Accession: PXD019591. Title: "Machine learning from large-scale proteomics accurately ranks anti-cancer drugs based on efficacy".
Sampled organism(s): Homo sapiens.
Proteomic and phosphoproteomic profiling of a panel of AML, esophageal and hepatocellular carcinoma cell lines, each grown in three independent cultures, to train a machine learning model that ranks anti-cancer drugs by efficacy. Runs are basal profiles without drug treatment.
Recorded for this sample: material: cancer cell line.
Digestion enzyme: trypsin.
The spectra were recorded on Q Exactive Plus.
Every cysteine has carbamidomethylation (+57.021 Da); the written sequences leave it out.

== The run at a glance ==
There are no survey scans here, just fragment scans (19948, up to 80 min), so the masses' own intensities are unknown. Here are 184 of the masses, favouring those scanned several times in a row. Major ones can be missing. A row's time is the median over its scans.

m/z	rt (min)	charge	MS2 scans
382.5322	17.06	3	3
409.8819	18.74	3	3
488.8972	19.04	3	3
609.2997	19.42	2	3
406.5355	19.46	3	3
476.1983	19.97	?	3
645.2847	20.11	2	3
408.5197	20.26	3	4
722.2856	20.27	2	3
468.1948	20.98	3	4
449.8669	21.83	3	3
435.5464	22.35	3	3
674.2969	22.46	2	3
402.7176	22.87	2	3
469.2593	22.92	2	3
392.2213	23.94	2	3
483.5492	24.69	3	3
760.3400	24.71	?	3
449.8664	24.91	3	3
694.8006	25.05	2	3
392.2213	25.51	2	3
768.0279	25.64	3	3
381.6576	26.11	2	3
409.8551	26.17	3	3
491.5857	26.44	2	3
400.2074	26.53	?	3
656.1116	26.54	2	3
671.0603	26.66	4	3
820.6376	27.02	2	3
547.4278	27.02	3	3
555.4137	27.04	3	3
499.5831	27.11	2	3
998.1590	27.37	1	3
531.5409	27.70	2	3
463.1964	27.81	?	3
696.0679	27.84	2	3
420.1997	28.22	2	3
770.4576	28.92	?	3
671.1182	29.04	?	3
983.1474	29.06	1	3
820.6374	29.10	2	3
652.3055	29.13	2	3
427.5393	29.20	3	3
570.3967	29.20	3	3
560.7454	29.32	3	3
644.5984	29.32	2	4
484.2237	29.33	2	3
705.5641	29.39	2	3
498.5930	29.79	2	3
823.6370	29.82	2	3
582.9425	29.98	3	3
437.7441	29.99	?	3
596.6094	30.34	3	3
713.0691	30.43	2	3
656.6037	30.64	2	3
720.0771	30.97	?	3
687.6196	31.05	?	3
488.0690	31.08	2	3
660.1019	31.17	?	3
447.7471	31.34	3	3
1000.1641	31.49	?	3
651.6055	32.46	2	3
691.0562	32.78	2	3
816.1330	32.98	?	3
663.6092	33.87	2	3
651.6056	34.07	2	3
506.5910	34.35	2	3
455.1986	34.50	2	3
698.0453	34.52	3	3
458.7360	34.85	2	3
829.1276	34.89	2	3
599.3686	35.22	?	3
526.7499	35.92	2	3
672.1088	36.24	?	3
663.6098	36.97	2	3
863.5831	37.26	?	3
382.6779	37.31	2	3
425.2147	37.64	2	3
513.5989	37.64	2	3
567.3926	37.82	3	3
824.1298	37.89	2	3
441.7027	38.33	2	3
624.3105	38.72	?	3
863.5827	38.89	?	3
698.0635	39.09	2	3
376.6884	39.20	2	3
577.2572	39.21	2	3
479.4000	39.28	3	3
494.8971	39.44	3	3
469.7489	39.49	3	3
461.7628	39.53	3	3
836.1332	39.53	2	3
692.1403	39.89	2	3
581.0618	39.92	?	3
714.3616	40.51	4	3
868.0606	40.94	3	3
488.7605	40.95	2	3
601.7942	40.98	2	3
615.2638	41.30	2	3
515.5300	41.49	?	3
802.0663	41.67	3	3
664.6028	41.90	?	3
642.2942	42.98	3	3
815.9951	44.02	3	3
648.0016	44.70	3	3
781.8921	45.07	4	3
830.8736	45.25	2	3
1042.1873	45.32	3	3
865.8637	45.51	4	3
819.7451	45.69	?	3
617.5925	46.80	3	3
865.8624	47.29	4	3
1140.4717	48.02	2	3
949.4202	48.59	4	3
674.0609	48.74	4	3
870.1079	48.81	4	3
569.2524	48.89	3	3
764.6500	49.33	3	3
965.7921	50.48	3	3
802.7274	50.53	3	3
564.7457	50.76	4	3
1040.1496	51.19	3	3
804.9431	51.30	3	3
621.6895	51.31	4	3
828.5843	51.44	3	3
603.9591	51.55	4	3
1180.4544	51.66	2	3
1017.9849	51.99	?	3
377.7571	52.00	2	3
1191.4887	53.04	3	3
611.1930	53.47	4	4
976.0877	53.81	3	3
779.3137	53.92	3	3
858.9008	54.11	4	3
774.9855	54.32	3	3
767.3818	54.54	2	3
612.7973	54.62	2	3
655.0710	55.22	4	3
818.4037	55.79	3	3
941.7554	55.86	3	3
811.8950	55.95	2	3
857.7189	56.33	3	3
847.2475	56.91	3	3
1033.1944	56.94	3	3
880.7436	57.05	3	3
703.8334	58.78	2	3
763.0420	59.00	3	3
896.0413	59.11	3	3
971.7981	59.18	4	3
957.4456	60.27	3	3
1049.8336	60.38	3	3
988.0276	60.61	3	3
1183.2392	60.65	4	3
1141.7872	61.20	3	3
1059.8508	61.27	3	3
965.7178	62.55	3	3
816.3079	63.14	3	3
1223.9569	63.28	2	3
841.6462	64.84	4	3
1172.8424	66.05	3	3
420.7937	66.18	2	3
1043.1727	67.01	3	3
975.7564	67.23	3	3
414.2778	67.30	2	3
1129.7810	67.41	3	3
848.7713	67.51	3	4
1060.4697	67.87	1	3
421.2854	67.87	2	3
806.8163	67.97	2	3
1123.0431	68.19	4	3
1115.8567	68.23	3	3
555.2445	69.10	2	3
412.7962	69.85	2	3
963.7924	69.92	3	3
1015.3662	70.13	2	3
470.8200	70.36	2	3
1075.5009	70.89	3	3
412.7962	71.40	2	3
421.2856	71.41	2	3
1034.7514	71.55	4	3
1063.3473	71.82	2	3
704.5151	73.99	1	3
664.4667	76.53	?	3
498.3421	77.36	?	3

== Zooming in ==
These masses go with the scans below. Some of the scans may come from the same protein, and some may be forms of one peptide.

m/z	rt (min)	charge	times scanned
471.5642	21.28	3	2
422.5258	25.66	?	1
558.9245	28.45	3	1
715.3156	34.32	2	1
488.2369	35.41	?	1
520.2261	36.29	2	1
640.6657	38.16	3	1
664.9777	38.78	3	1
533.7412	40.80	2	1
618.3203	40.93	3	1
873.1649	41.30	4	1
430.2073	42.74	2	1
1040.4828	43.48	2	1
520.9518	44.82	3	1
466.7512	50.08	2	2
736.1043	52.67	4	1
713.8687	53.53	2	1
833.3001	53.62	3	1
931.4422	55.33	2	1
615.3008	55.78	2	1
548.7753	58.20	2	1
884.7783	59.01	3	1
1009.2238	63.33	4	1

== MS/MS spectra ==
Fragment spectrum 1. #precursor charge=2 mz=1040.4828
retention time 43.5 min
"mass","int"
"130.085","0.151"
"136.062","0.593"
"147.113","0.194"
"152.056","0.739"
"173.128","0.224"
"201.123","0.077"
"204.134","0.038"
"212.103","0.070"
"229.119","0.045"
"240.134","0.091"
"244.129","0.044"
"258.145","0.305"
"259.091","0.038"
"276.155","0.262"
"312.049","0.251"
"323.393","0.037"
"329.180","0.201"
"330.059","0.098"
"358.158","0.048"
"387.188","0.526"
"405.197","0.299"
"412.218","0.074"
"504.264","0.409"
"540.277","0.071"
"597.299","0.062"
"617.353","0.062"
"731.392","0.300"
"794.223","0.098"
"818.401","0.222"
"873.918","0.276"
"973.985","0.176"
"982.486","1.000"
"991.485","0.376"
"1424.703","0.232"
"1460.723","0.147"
Peak annotations:
130.085: y1-NH3
147.113: y1
173.128: a2
201.123: b2
229.119: int(VE)
258.145: y2-H2O
259.091: int(EE)
276.155: y2
329.180: b3
358.158: int(VEE)
387.188: y3-H2O
405.197: y3
412.218: b4-H2O
504.264: y4
540.277: b5-H2O
597.299: b6-H2O
617.353: y5
731.392: y6
991.485: prec-H3PO4++
1424.703: y13-H3PO4
Putative peptide: SLQTQGSS[Phospho]HETLNIVEEK 55%; else SLQTQGS[Phospho]SHETLNIVEEK 30%; else SLQTQGSSHET[Phospho]LNIVEEK 10%; else SLQT[Phospho]QGSSHETLNIVEEK 5%
Same sequence; the site is what is uncertain.

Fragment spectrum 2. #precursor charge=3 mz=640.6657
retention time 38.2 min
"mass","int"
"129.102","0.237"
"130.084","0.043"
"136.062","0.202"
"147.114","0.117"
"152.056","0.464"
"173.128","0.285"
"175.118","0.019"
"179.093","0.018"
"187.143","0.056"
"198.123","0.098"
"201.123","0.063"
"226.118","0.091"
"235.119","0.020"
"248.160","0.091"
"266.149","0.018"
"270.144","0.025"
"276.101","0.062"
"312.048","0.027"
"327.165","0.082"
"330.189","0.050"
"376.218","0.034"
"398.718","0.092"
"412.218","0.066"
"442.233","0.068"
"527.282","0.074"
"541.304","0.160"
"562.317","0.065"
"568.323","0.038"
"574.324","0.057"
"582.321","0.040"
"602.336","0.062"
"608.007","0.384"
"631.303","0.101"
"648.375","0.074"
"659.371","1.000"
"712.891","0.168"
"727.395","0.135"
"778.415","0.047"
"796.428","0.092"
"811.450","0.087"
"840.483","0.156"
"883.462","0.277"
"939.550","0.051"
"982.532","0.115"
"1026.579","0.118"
Peak annotations:
129.102: y1-H2O
147.114: y1
173.128: a2
201.123: b2
235.119: int(HP)
248.160: y2
270.144: b3-H3PO4
330.189: y6++
376.218: y3
398.718: y7++
412.218: int(PSVQ)
442.233: y8++
527.282: b5-H3PO4
562.317: y5
582.321: b11-H3PO4++
608.007: prec-H3PO4+++
648.375: y12++
659.371: y6
712.891: y13++
727.395: b7-H3PO4
778.415: y7-H2O
796.428: y7
811.450: y15-H3PO4++
840.483: b8-H3PO4
883.462: y8
939.550: b9-H3PO4
982.532: y9
1026.579: b10-H3PO4
Putative peptide: TVS[Phospho]KESLLVSHPSVQTK 95%

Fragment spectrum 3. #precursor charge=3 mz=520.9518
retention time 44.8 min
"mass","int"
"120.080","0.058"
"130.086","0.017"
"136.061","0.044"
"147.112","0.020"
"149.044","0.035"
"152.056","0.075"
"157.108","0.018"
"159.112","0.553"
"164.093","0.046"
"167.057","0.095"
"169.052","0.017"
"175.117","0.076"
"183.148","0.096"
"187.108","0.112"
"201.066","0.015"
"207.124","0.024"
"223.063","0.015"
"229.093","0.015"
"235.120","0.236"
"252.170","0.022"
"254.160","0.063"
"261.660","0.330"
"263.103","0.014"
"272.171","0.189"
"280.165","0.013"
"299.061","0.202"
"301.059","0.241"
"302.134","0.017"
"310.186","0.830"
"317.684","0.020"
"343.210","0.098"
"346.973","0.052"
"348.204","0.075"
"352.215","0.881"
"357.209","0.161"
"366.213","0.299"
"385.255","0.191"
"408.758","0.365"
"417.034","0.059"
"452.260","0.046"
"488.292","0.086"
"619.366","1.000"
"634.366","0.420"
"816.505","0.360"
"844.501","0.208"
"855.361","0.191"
Peak annotations:
157.108: y1-H2O
175.117: y1
207.124: int(PH-CO)
235.120: int(PH)
254.160: b2
261.660: y4++
272.171: y2
310.186: y5++
317.684: b6-H3PO4++
348.204: int(IPH)
366.213: b7-H3PO4++
385.255: y3
452.260: b4
488.292: prec-H3PO4+++
619.366: y5
634.366: b6-H3PO4
844.501: b8-H3PO4
Putative peptide: RPPTLS[Phospho]PIPHIPR 99%

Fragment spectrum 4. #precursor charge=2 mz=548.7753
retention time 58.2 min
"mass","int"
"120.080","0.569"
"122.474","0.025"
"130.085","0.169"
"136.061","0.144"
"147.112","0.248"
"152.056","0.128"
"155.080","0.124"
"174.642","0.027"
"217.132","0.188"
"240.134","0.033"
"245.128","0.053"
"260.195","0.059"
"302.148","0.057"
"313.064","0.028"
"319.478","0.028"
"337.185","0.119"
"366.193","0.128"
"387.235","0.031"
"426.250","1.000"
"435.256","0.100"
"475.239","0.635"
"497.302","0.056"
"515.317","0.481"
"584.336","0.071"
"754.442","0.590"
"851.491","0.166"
Peak annotations:
120.080: imm F
130.085: y1-NH3
147.112: y1
155.080: int(PG)
217.132: a2
245.128: b2
260.195: y2
302.148: b3
426.250: y9-H3PO4++
475.239: y9++
497.302: y5-H2O
515.317: y5
584.336: y6-H3PO4
754.442: y8-H3PO4
851.491: y9-H3PO4
Putative peptide: FPGLS[Phospho]PSALK 99%

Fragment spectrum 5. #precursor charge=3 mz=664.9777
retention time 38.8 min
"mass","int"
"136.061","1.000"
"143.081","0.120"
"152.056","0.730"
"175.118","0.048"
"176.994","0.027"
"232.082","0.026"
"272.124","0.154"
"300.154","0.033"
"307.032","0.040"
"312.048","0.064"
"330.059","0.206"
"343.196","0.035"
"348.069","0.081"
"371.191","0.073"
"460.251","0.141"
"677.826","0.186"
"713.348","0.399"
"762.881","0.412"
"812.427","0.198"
Peak annotations:
143.081: b2
175.118: y1
272.124: b3
300.154: int(AEV)
343.196: a4
371.191: b4
460.251: y4
677.826: y13-H3PO4++
713.348: y14-H3PO4++
762.881: y15-H3PO4++
Putative peptide: AAEVVASAMRPGPES[Phospho]PSTR 75%; else AAEVVAS[Phospho]AMRPGPESPSTR 10%
Same sequence; the site is what is uncertain.

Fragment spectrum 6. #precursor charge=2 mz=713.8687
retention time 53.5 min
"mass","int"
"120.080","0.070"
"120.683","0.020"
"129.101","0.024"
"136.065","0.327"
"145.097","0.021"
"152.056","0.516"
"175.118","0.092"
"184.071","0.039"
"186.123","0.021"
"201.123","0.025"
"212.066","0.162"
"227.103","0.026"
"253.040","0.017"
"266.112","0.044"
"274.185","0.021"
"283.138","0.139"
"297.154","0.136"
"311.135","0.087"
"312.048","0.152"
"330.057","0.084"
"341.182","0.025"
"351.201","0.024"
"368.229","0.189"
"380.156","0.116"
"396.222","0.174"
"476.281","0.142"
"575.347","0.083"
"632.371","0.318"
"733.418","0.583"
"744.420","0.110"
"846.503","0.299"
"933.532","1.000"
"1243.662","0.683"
Peak annotations:
175.118: y1
201.123: int(SL)
297.154: b3-H3PO4
396.222: b4-H3PO4
476.281: y4
575.347: y5
632.371: y6
733.418: y7
846.503: y8
933.532: y9
Putative peptide: LS[Phospho]NVSLTGVSTIR 99%

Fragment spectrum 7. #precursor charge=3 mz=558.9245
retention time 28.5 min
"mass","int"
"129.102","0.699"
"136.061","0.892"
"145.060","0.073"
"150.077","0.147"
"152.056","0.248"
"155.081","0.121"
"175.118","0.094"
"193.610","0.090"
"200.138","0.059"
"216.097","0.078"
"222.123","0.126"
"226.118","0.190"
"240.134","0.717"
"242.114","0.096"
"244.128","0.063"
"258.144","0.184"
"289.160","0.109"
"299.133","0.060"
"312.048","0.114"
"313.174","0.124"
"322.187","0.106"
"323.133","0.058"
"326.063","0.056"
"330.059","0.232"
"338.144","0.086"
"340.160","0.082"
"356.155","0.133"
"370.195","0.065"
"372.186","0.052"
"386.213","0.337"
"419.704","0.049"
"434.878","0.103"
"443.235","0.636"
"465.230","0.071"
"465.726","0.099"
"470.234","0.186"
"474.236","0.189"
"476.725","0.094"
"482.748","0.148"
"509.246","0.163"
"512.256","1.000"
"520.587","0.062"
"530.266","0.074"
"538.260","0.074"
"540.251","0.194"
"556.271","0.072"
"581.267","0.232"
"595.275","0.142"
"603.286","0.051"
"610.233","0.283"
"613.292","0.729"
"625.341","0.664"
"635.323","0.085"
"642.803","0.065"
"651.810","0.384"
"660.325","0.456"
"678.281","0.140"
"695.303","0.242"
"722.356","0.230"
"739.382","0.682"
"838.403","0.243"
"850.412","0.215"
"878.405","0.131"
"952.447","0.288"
Peak annotations:
145.060: int(GS)
155.081: int(PG)
175.118: y1
193.610: y4++
222.123: y5++
226.118: int(PQ)
240.134: b2-H2O
242.114: int(PGS)
258.144: b2
289.160: y3
299.133: int(PGSG)
313.174: y7-H3PO4++
340.160: int(PQN)
356.155: int(PGSGG)
370.195: y8-H3PO4++
386.213: y4
419.704: b9++
443.235: y5
476.725: b10++
482.748: y10-H3PO4++
512.256: y6-H3PO4
538.260: b6-H2O
556.271: b6
610.233: y6
613.292: b7
625.341: y7-H3PO4
660.325: y15-H3PO4++
739.382: y8-H3PO4
838.403: b9
952.447: b10
Putative peptide: KEPGSGGPQNLS[Phospho]GPGGR 99%

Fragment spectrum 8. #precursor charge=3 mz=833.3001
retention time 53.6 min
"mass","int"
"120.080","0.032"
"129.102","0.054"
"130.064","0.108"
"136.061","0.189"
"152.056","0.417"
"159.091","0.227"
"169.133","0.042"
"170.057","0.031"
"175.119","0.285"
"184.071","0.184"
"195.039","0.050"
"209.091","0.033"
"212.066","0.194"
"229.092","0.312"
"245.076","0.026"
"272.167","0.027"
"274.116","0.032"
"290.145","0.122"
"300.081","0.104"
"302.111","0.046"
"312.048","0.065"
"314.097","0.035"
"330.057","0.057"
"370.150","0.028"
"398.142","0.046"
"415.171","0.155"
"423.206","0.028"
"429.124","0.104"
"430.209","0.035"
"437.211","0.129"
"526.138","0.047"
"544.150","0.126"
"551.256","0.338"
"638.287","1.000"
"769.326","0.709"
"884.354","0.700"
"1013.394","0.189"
Peak annotations:
120.080: imm F
159.091: imm W
175.119: y1
212.066: b2-NH3
229.092: b2
245.076: int(ED)
274.116: int(DW-CO)
290.145: y2
302.111: int(DW)
398.142: b3-NH3
415.171: b3
430.209: int(WKD)
437.211: y3
551.256: y4
638.287: y5
769.326: y6
884.354: y7
1013.394: y8
Putative peptide: NNWKDWEDDS[Phospho]DEDMSNFDR 99%

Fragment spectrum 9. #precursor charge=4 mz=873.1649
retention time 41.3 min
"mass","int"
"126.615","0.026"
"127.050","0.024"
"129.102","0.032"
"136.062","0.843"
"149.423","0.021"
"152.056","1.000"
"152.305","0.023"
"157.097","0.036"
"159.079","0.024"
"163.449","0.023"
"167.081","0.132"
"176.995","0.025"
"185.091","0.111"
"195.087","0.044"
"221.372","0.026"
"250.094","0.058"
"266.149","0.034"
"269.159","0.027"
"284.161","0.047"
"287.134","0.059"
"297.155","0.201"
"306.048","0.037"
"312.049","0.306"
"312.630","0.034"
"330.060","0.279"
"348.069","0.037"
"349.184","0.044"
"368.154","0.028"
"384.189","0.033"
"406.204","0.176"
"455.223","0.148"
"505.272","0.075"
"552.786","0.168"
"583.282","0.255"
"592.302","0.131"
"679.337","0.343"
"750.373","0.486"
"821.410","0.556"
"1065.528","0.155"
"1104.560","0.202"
Peak annotations:
129.102: int(VG-CO)
157.097: int(VG)
159.079: b2
167.081: int(PS-H2O)
185.091: int(PS)
266.149: int(PAP)
284.161: int(PSV)
287.134: b3
297.155: int(QPA)
349.184: y3
384.189: b4
406.204: y4
455.223: b5
505.272: y5
552.786: y12++
583.282: b6
592.302: y6
679.337: y7
750.373: y8
821.410: y9
1065.528: y22-H3PO4++
1104.560: y12
Putative peptide: TGQPAQPAPSAQQPPRPPAS[Phospho]PDEPSVAASSVGSSR 90%

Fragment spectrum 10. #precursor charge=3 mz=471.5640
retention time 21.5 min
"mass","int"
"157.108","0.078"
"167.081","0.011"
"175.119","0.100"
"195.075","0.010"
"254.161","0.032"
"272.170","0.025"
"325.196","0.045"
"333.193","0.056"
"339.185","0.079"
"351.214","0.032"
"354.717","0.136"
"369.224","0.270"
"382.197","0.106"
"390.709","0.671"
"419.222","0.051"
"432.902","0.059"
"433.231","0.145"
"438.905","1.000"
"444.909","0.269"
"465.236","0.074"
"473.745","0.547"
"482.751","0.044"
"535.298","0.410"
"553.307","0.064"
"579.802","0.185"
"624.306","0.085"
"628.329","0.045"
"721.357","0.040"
Peak annotations:
157.108: y1-H2O
175.119: y1
254.161: b2
272.170: y2
325.196: b3
333.193: b6++
351.214: y3-H2O
369.224: y3
382.197: b7-NH3++
390.709: b7++
438.905: prec-H3PO4+++
473.745: b9-H3PO4++
535.298: y5-H3PO4
579.802: y11-H3PO4++
624.306: int(PAPSRD)
Putative peptide: RPAPSRDPS[Phospho]PPR 99%

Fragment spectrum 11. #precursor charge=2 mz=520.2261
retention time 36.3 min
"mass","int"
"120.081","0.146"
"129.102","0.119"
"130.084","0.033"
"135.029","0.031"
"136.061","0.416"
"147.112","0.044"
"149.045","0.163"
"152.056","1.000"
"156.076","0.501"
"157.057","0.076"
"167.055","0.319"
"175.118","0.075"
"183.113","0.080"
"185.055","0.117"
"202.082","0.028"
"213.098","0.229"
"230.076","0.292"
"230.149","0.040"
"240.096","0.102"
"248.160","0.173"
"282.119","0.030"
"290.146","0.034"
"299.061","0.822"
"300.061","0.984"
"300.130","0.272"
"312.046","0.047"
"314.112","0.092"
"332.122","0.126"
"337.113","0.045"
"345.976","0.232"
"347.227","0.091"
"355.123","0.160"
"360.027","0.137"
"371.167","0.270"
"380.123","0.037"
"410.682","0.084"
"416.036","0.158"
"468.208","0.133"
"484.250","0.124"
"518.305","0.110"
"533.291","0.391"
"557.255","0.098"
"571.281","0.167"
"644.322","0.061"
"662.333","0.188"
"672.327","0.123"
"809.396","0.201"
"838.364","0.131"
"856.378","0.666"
Peak annotations:
156.076: y1
183.113: b2-H3PO4
213.098: y2
282.119: y3-H2O
300.130: y3
371.167: y4
484.250: y5
571.281: y6
672.327: y7
Putative peptide: LS[Phospho]STSLASGH 95%; else LSS[Phospho]TSLASGH 5%
Same sequence; the site is what is uncertain.

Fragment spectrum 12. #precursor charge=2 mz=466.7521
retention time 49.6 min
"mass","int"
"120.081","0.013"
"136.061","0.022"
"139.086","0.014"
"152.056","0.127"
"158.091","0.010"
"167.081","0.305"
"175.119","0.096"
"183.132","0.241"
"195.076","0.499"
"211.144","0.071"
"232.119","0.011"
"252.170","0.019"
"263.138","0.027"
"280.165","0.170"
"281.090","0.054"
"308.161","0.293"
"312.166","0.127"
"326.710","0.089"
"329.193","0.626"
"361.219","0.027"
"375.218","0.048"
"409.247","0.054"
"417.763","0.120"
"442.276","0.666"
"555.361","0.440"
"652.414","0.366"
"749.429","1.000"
Peak annotations:
158.091: y1-NH3
175.119: y1
211.144: int(PI)
280.165: b3-H3PO4
281.090: b2
312.166: y3-NH3
326.710: y6++
329.193: y3
361.219: y7-H3PO4++
417.763: prec-H3PO4++
442.276: y4
555.361: y5
652.414: y6
Putative peptide: LS[Phospho]PILPGR 99%

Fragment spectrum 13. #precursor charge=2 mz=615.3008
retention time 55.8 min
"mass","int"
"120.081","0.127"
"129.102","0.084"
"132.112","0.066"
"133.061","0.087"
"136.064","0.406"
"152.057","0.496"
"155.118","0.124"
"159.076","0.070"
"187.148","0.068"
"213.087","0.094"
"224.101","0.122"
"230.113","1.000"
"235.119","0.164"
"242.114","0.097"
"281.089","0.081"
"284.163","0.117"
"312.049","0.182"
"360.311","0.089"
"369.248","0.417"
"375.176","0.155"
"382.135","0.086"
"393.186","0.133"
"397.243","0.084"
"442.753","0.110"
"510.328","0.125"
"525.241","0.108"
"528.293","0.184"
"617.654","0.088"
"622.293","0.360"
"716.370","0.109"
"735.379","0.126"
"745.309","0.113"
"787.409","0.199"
Peak annotations:
133.061: y1
213.087: y2-NH3
230.113: y2
281.089: b2
284.163: b3-H3PO4
382.135: b3
393.186: int(PHGT)
397.243: b4-H3PO4
510.328: b5-H3PO4
525.241: y5
622.293: y6
735.379: y7
Putative peptide: S[Phospho]LTLLPHGTPN 85%; else SLT[Phospho]LLPHGTPN 10%
Same sequence; the site is what is uncertain.

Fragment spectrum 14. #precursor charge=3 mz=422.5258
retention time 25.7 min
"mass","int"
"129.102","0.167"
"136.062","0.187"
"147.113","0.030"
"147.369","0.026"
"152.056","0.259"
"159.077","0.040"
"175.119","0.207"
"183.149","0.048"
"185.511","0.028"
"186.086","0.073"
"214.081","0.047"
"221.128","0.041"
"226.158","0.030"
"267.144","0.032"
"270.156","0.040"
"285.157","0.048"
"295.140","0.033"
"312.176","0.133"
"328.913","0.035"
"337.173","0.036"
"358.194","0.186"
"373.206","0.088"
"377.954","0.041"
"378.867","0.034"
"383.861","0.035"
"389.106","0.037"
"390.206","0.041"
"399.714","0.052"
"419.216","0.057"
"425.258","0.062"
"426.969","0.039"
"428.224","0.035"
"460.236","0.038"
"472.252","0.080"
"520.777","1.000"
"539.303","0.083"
Peak annotations:
175.119: y1
214.081: b3-H3PO4
270.156: y4++
312.176: y2
399.714: y7++
419.216: y8-H2O++
425.258: y3
428.224: y8++
539.303: y4
Putative peptide: GSS[Phospho]VGTGTNLHR 60%; else GS[Phospho]SVGTGTNLHR 35%
Same sequence; the site is what is uncertain.

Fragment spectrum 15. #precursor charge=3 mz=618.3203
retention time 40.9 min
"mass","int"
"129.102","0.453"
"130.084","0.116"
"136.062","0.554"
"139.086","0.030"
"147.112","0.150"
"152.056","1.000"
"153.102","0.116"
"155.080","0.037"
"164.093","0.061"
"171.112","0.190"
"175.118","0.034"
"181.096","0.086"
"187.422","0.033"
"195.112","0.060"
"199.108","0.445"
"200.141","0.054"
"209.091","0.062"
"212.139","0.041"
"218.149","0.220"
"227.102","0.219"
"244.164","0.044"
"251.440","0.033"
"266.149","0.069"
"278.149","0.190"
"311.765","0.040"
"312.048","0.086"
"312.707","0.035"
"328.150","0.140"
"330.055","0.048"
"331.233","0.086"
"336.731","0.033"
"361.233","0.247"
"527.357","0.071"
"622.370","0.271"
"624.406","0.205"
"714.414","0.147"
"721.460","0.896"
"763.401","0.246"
Peak annotations:
129.102: y1-H2O
130.084: y1-NH3
147.112: y1
171.112: a2
181.096: b2-H2O
195.112: int(PP)
199.108: b2
209.091: int(PE-H2O)
218.149: y2
227.102: int(PE)
312.707: y6++
328.150: b3
331.233: y3
361.233: y7++
527.357: y5
622.370: y12-H3PO4++
624.406: y6
714.414: y14-H3PO4++
721.460: y7
763.401: y14++
Putative peptide: TPEPSS[Phospho]PVKEPPPVLAK 95%

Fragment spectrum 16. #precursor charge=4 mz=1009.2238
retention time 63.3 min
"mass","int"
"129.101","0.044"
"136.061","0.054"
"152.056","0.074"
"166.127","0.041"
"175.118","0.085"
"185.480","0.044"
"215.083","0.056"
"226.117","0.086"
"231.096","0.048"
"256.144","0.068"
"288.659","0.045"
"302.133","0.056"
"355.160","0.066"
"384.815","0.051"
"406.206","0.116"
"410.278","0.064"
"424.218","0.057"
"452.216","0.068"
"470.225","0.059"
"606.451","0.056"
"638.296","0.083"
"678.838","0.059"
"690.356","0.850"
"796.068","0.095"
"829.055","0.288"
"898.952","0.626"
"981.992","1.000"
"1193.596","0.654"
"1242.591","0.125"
Peak annotations:
175.118: y1
226.117: int(PQ)
231.096: b2
302.133: b3
355.160: int(PQE)
424.218: int(PAPAS)
452.216: b5-H2O
470.225: b5
690.356: y6
898.952: y16++
981.992: y18-H3PO4++
1193.596: y23-H3PO4++
1242.591: y23++
Putative peptide: TEAPAPASSTPQEPWPGPTAPS[Phospho]PTSRPPWAVDPAFAER 60%

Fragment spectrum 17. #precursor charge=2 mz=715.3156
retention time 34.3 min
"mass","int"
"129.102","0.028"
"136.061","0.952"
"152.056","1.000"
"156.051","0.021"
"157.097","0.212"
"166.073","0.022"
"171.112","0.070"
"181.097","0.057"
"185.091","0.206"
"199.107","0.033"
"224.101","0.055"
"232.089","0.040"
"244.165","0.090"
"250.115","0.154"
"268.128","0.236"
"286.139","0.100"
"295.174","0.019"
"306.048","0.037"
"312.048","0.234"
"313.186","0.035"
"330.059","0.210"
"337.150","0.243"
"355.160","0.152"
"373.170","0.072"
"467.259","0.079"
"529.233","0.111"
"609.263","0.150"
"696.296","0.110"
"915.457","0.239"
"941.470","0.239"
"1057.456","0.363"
Peak annotations:
129.102: y1-H2O
157.097: a2
185.091: b2
244.165: y2
268.128: b3-H2O
286.139: b3
313.186: y3-H3PO4
355.160: b4-H2O
373.170: b4
529.233: y9++
609.263: y5
696.296: y6
1057.456: y9
Putative peptide: SPTSPTYSPTS[Phospho]PK 95%

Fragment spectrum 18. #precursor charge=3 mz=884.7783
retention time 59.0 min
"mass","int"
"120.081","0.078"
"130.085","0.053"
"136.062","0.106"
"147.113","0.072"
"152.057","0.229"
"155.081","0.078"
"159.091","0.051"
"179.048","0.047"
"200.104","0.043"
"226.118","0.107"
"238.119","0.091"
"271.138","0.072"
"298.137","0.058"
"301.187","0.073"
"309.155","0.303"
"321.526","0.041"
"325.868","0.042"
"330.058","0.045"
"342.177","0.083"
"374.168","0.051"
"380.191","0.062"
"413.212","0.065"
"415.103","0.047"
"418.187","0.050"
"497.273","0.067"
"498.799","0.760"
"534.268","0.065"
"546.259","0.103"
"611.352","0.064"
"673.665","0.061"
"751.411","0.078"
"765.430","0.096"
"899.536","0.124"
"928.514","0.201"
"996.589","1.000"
Peak annotations:
130.085: y1-NH3
147.113: y1
155.081: int(PG)
200.104: b3
226.118: int(QP)
271.138: b4
342.177: b5
413.212: b6
498.799: y10++
611.352: y13++
765.430: y17-H3PO4++
899.536: y9
928.514: y21-H3PO4++
996.589: y10
Putative peptide: GAAAAATGQPGTAPAGT[Phospho]PGAPPLAGMAIVK 85%

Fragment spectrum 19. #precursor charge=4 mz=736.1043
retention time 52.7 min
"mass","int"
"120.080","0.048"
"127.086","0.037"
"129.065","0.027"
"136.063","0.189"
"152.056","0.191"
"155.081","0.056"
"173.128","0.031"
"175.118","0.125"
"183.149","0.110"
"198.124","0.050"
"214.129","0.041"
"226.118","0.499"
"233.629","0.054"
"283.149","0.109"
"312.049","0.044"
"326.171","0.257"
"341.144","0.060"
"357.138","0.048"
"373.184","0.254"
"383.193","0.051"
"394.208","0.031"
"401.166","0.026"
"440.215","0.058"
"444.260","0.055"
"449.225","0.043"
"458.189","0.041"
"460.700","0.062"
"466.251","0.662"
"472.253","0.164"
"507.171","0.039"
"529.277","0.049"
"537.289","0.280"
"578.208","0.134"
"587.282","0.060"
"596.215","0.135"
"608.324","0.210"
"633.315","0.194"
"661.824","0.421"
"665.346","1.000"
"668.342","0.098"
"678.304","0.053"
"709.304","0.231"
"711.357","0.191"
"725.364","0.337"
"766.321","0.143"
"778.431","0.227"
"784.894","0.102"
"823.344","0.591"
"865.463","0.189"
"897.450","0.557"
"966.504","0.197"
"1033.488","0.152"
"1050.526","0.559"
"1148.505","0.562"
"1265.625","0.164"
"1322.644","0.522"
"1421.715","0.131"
Peak annotations:
120.080: imm F
127.086: int(GP-CO)
129.065: int(GA)
155.081: int(GP)
175.118: y1
198.124: int(PQ-CO)
214.129: b2
226.118: int(PQ)
233.629: y4++
283.149: b3-H3PO4
326.171: int(PLD)
341.144: int(DPQ)
357.138: int(GPSD)
373.184: int(PQF)
383.193: int(GPLD)
401.166: int(PSDT)
449.225: y4-NH3
460.700: b10++
466.251: y4
472.253: int(PQFV)
507.171: b5-H2O
529.277: int(PQFVG)
537.289: y5
578.208: b6-H2O
596.215: b6
608.324: y6
633.315: y13++
661.824: y14++
665.346: y7
668.342: b8-H3PO4
678.304: b14-H2O++
709.304: b7
711.357: y15++
725.364: b9-H3PO4
766.321: b8
778.431: y8
784.894: y16++
823.344: b9
865.463: y9
897.450: y18++
966.504: y10
1033.488: b11
1050.526: b12-H3PO4
1148.505: b12
1265.625: y13
1322.644: y14
1421.715: y15
Putative peptide: RGS[Phospho]GSALGGPLDPQFVGPSDTSLGAAPGHR 95%

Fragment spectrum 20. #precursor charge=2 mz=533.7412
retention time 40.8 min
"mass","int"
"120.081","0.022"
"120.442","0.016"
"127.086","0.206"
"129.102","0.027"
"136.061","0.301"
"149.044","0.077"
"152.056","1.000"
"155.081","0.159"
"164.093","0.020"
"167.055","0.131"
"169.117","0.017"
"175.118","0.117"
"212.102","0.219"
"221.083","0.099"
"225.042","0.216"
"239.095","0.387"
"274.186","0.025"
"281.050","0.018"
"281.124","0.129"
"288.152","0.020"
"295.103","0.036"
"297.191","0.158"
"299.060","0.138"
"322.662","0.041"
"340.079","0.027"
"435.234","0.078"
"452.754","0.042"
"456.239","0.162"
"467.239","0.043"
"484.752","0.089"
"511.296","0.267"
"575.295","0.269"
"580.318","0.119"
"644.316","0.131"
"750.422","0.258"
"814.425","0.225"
Peak annotations:
127.086: a2
155.081: b2
175.118: y1
212.102: b3
274.186: y2
288.152: y5++
322.662: y6-H3PO4++
456.239: y9-H3PO4++
484.752: prec-H3PO4++
511.296: y5-CH4SO
575.295: y5
644.316: y6-H3PO4
814.425: y8-H3PO4
Putative peptide: GPGLS[Phospho]PGM[Oxidation]VR 98%

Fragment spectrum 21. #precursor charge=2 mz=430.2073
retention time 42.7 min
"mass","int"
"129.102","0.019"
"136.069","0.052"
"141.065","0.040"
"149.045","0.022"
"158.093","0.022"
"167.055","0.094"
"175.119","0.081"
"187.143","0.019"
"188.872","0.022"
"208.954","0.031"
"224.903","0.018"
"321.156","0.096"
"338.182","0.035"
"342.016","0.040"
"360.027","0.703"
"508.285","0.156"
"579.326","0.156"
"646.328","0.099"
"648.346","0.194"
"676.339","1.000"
Peak annotations:
158.093: y1-NH3
175.119: y1
321.156: y2-NH3
338.182: y2
508.285: y4
579.326: y5
648.346: y6-H3PO4
Putative peptide: LS[Phospho]AGLYR 95%

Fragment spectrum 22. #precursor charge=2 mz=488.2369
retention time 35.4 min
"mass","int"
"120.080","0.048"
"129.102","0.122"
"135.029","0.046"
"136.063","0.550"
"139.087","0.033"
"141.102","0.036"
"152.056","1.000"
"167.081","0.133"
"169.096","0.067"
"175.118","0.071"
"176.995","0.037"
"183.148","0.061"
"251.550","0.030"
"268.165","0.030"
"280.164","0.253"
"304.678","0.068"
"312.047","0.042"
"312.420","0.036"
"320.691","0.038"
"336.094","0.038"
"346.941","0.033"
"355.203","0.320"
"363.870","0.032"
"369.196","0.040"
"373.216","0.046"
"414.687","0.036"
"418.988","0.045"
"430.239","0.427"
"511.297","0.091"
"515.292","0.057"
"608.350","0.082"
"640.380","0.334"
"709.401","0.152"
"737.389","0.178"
Peak annotations:
141.102: a2
169.096: b2
175.118: y1
268.165: int(PLG)
320.691: y6++
336.094: b3
355.203: y3-H2O
373.216: y3
430.239: y4
640.380: y6
709.401: y7-H3PO4
Putative peptide: APS[Phospho]PLGPTR 99%

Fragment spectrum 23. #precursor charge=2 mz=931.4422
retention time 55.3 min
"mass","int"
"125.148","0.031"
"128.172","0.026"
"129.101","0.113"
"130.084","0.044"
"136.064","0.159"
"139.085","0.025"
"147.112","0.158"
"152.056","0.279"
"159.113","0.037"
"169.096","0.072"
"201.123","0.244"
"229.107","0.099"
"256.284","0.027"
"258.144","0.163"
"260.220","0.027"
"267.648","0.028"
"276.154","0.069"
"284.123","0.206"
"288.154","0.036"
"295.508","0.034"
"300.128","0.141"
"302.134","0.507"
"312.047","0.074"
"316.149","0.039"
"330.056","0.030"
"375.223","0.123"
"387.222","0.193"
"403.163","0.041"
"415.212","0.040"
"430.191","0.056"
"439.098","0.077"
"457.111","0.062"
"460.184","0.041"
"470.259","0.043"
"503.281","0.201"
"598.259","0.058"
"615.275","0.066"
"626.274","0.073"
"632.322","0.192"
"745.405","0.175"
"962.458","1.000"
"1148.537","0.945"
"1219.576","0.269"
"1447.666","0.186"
Peak annotations: nothing assigned
Putative peptide: no confident match

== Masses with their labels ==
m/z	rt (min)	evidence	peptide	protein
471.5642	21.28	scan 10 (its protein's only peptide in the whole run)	RPAPSRDPS[Phospho]PPR	NOM1 (rests on one peptide)
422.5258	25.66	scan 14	GSS[Phospho]VGTGTNLHR (site uncertain)	PRKD1
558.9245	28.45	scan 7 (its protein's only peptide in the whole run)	KEPGSGGPQNLS[Phospho]GPGGR	SMG9 (rests on one peptide)
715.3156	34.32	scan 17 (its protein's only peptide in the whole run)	SPTSPTYSPTS[Phospho]PK	POLR2A (rests on one peptide)
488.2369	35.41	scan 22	APS[Phospho]PLGPTR	FAAP100
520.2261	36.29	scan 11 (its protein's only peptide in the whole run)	LS[Phospho]STSLASGH (site uncertain)	PRKD2 (rests on one peptide)
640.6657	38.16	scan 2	TVS[Phospho]KESLLVSHPSVQTK	MYPN
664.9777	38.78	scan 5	AAEVVASAMRPGPES[Phospho]PSTR (site uncertain)	TEPSIN
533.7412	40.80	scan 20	GPGLS[Phospho]PGM[Oxidation]VR	FLNA
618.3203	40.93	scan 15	TPEPSS[Phospho]PVKEPPPVLAK	MYPN
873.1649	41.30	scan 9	TGQPAQPAPSAQQPPRPPAS[Phospho]PDEPSVAASSVGSSR	MTCL2
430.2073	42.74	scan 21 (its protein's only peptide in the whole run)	LS[Phospho]AGLYR	NAB1 (rests on one peptide)
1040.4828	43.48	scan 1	SLQTQGSS[Phospho]HETLNIVEEK (site uncertain)	EPB41L2
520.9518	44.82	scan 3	RPPTLS[Phospho]PIPHIPR	RB1
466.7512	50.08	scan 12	LS[Phospho]PILPGR	ARHGEF18
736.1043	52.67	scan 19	RGS[Phospho]GSALGGPLDPQFVGPSDTSLGAAPGHR	FGD1
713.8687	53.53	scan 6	LS[Phospho]NVSLTGVSTIR	PRKD1
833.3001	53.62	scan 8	NNWKDWEDDS[Phospho]DEDMSNFDR	PTGES3
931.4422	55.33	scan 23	unknown	-
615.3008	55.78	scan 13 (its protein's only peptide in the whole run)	S[Phospho]LTLLPHGTPN (site uncertain)	OSBPL10 (rests on one peptide)
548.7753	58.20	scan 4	FPGLS[Phospho]PSALK	TNKS1BP1
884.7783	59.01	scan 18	GAAAAATGQPGTAPAGT[Phospho]PGAPPLAGMAIVK	TRIM28
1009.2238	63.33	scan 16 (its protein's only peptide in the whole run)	TEAPAPASSTPQEPWPGPTAPS[Phospho]PTSRPPWAVDPAFAER (uncertain)	PDLIM7, if the peptide is right (rests on one peptide)

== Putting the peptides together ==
- Scans 2 and 15: 2 peptides of Myopalladin (MYPN, Q86TC9). These scans cover residues 639-655 and 757-773 of its 1320 residues.
- Scans 6 and 14: 2 peptides of Serine/threonine-protein kinase D1 (PRKD1, Q15139). These scans cover residues 204-216 and 547-558 of its 912 residues.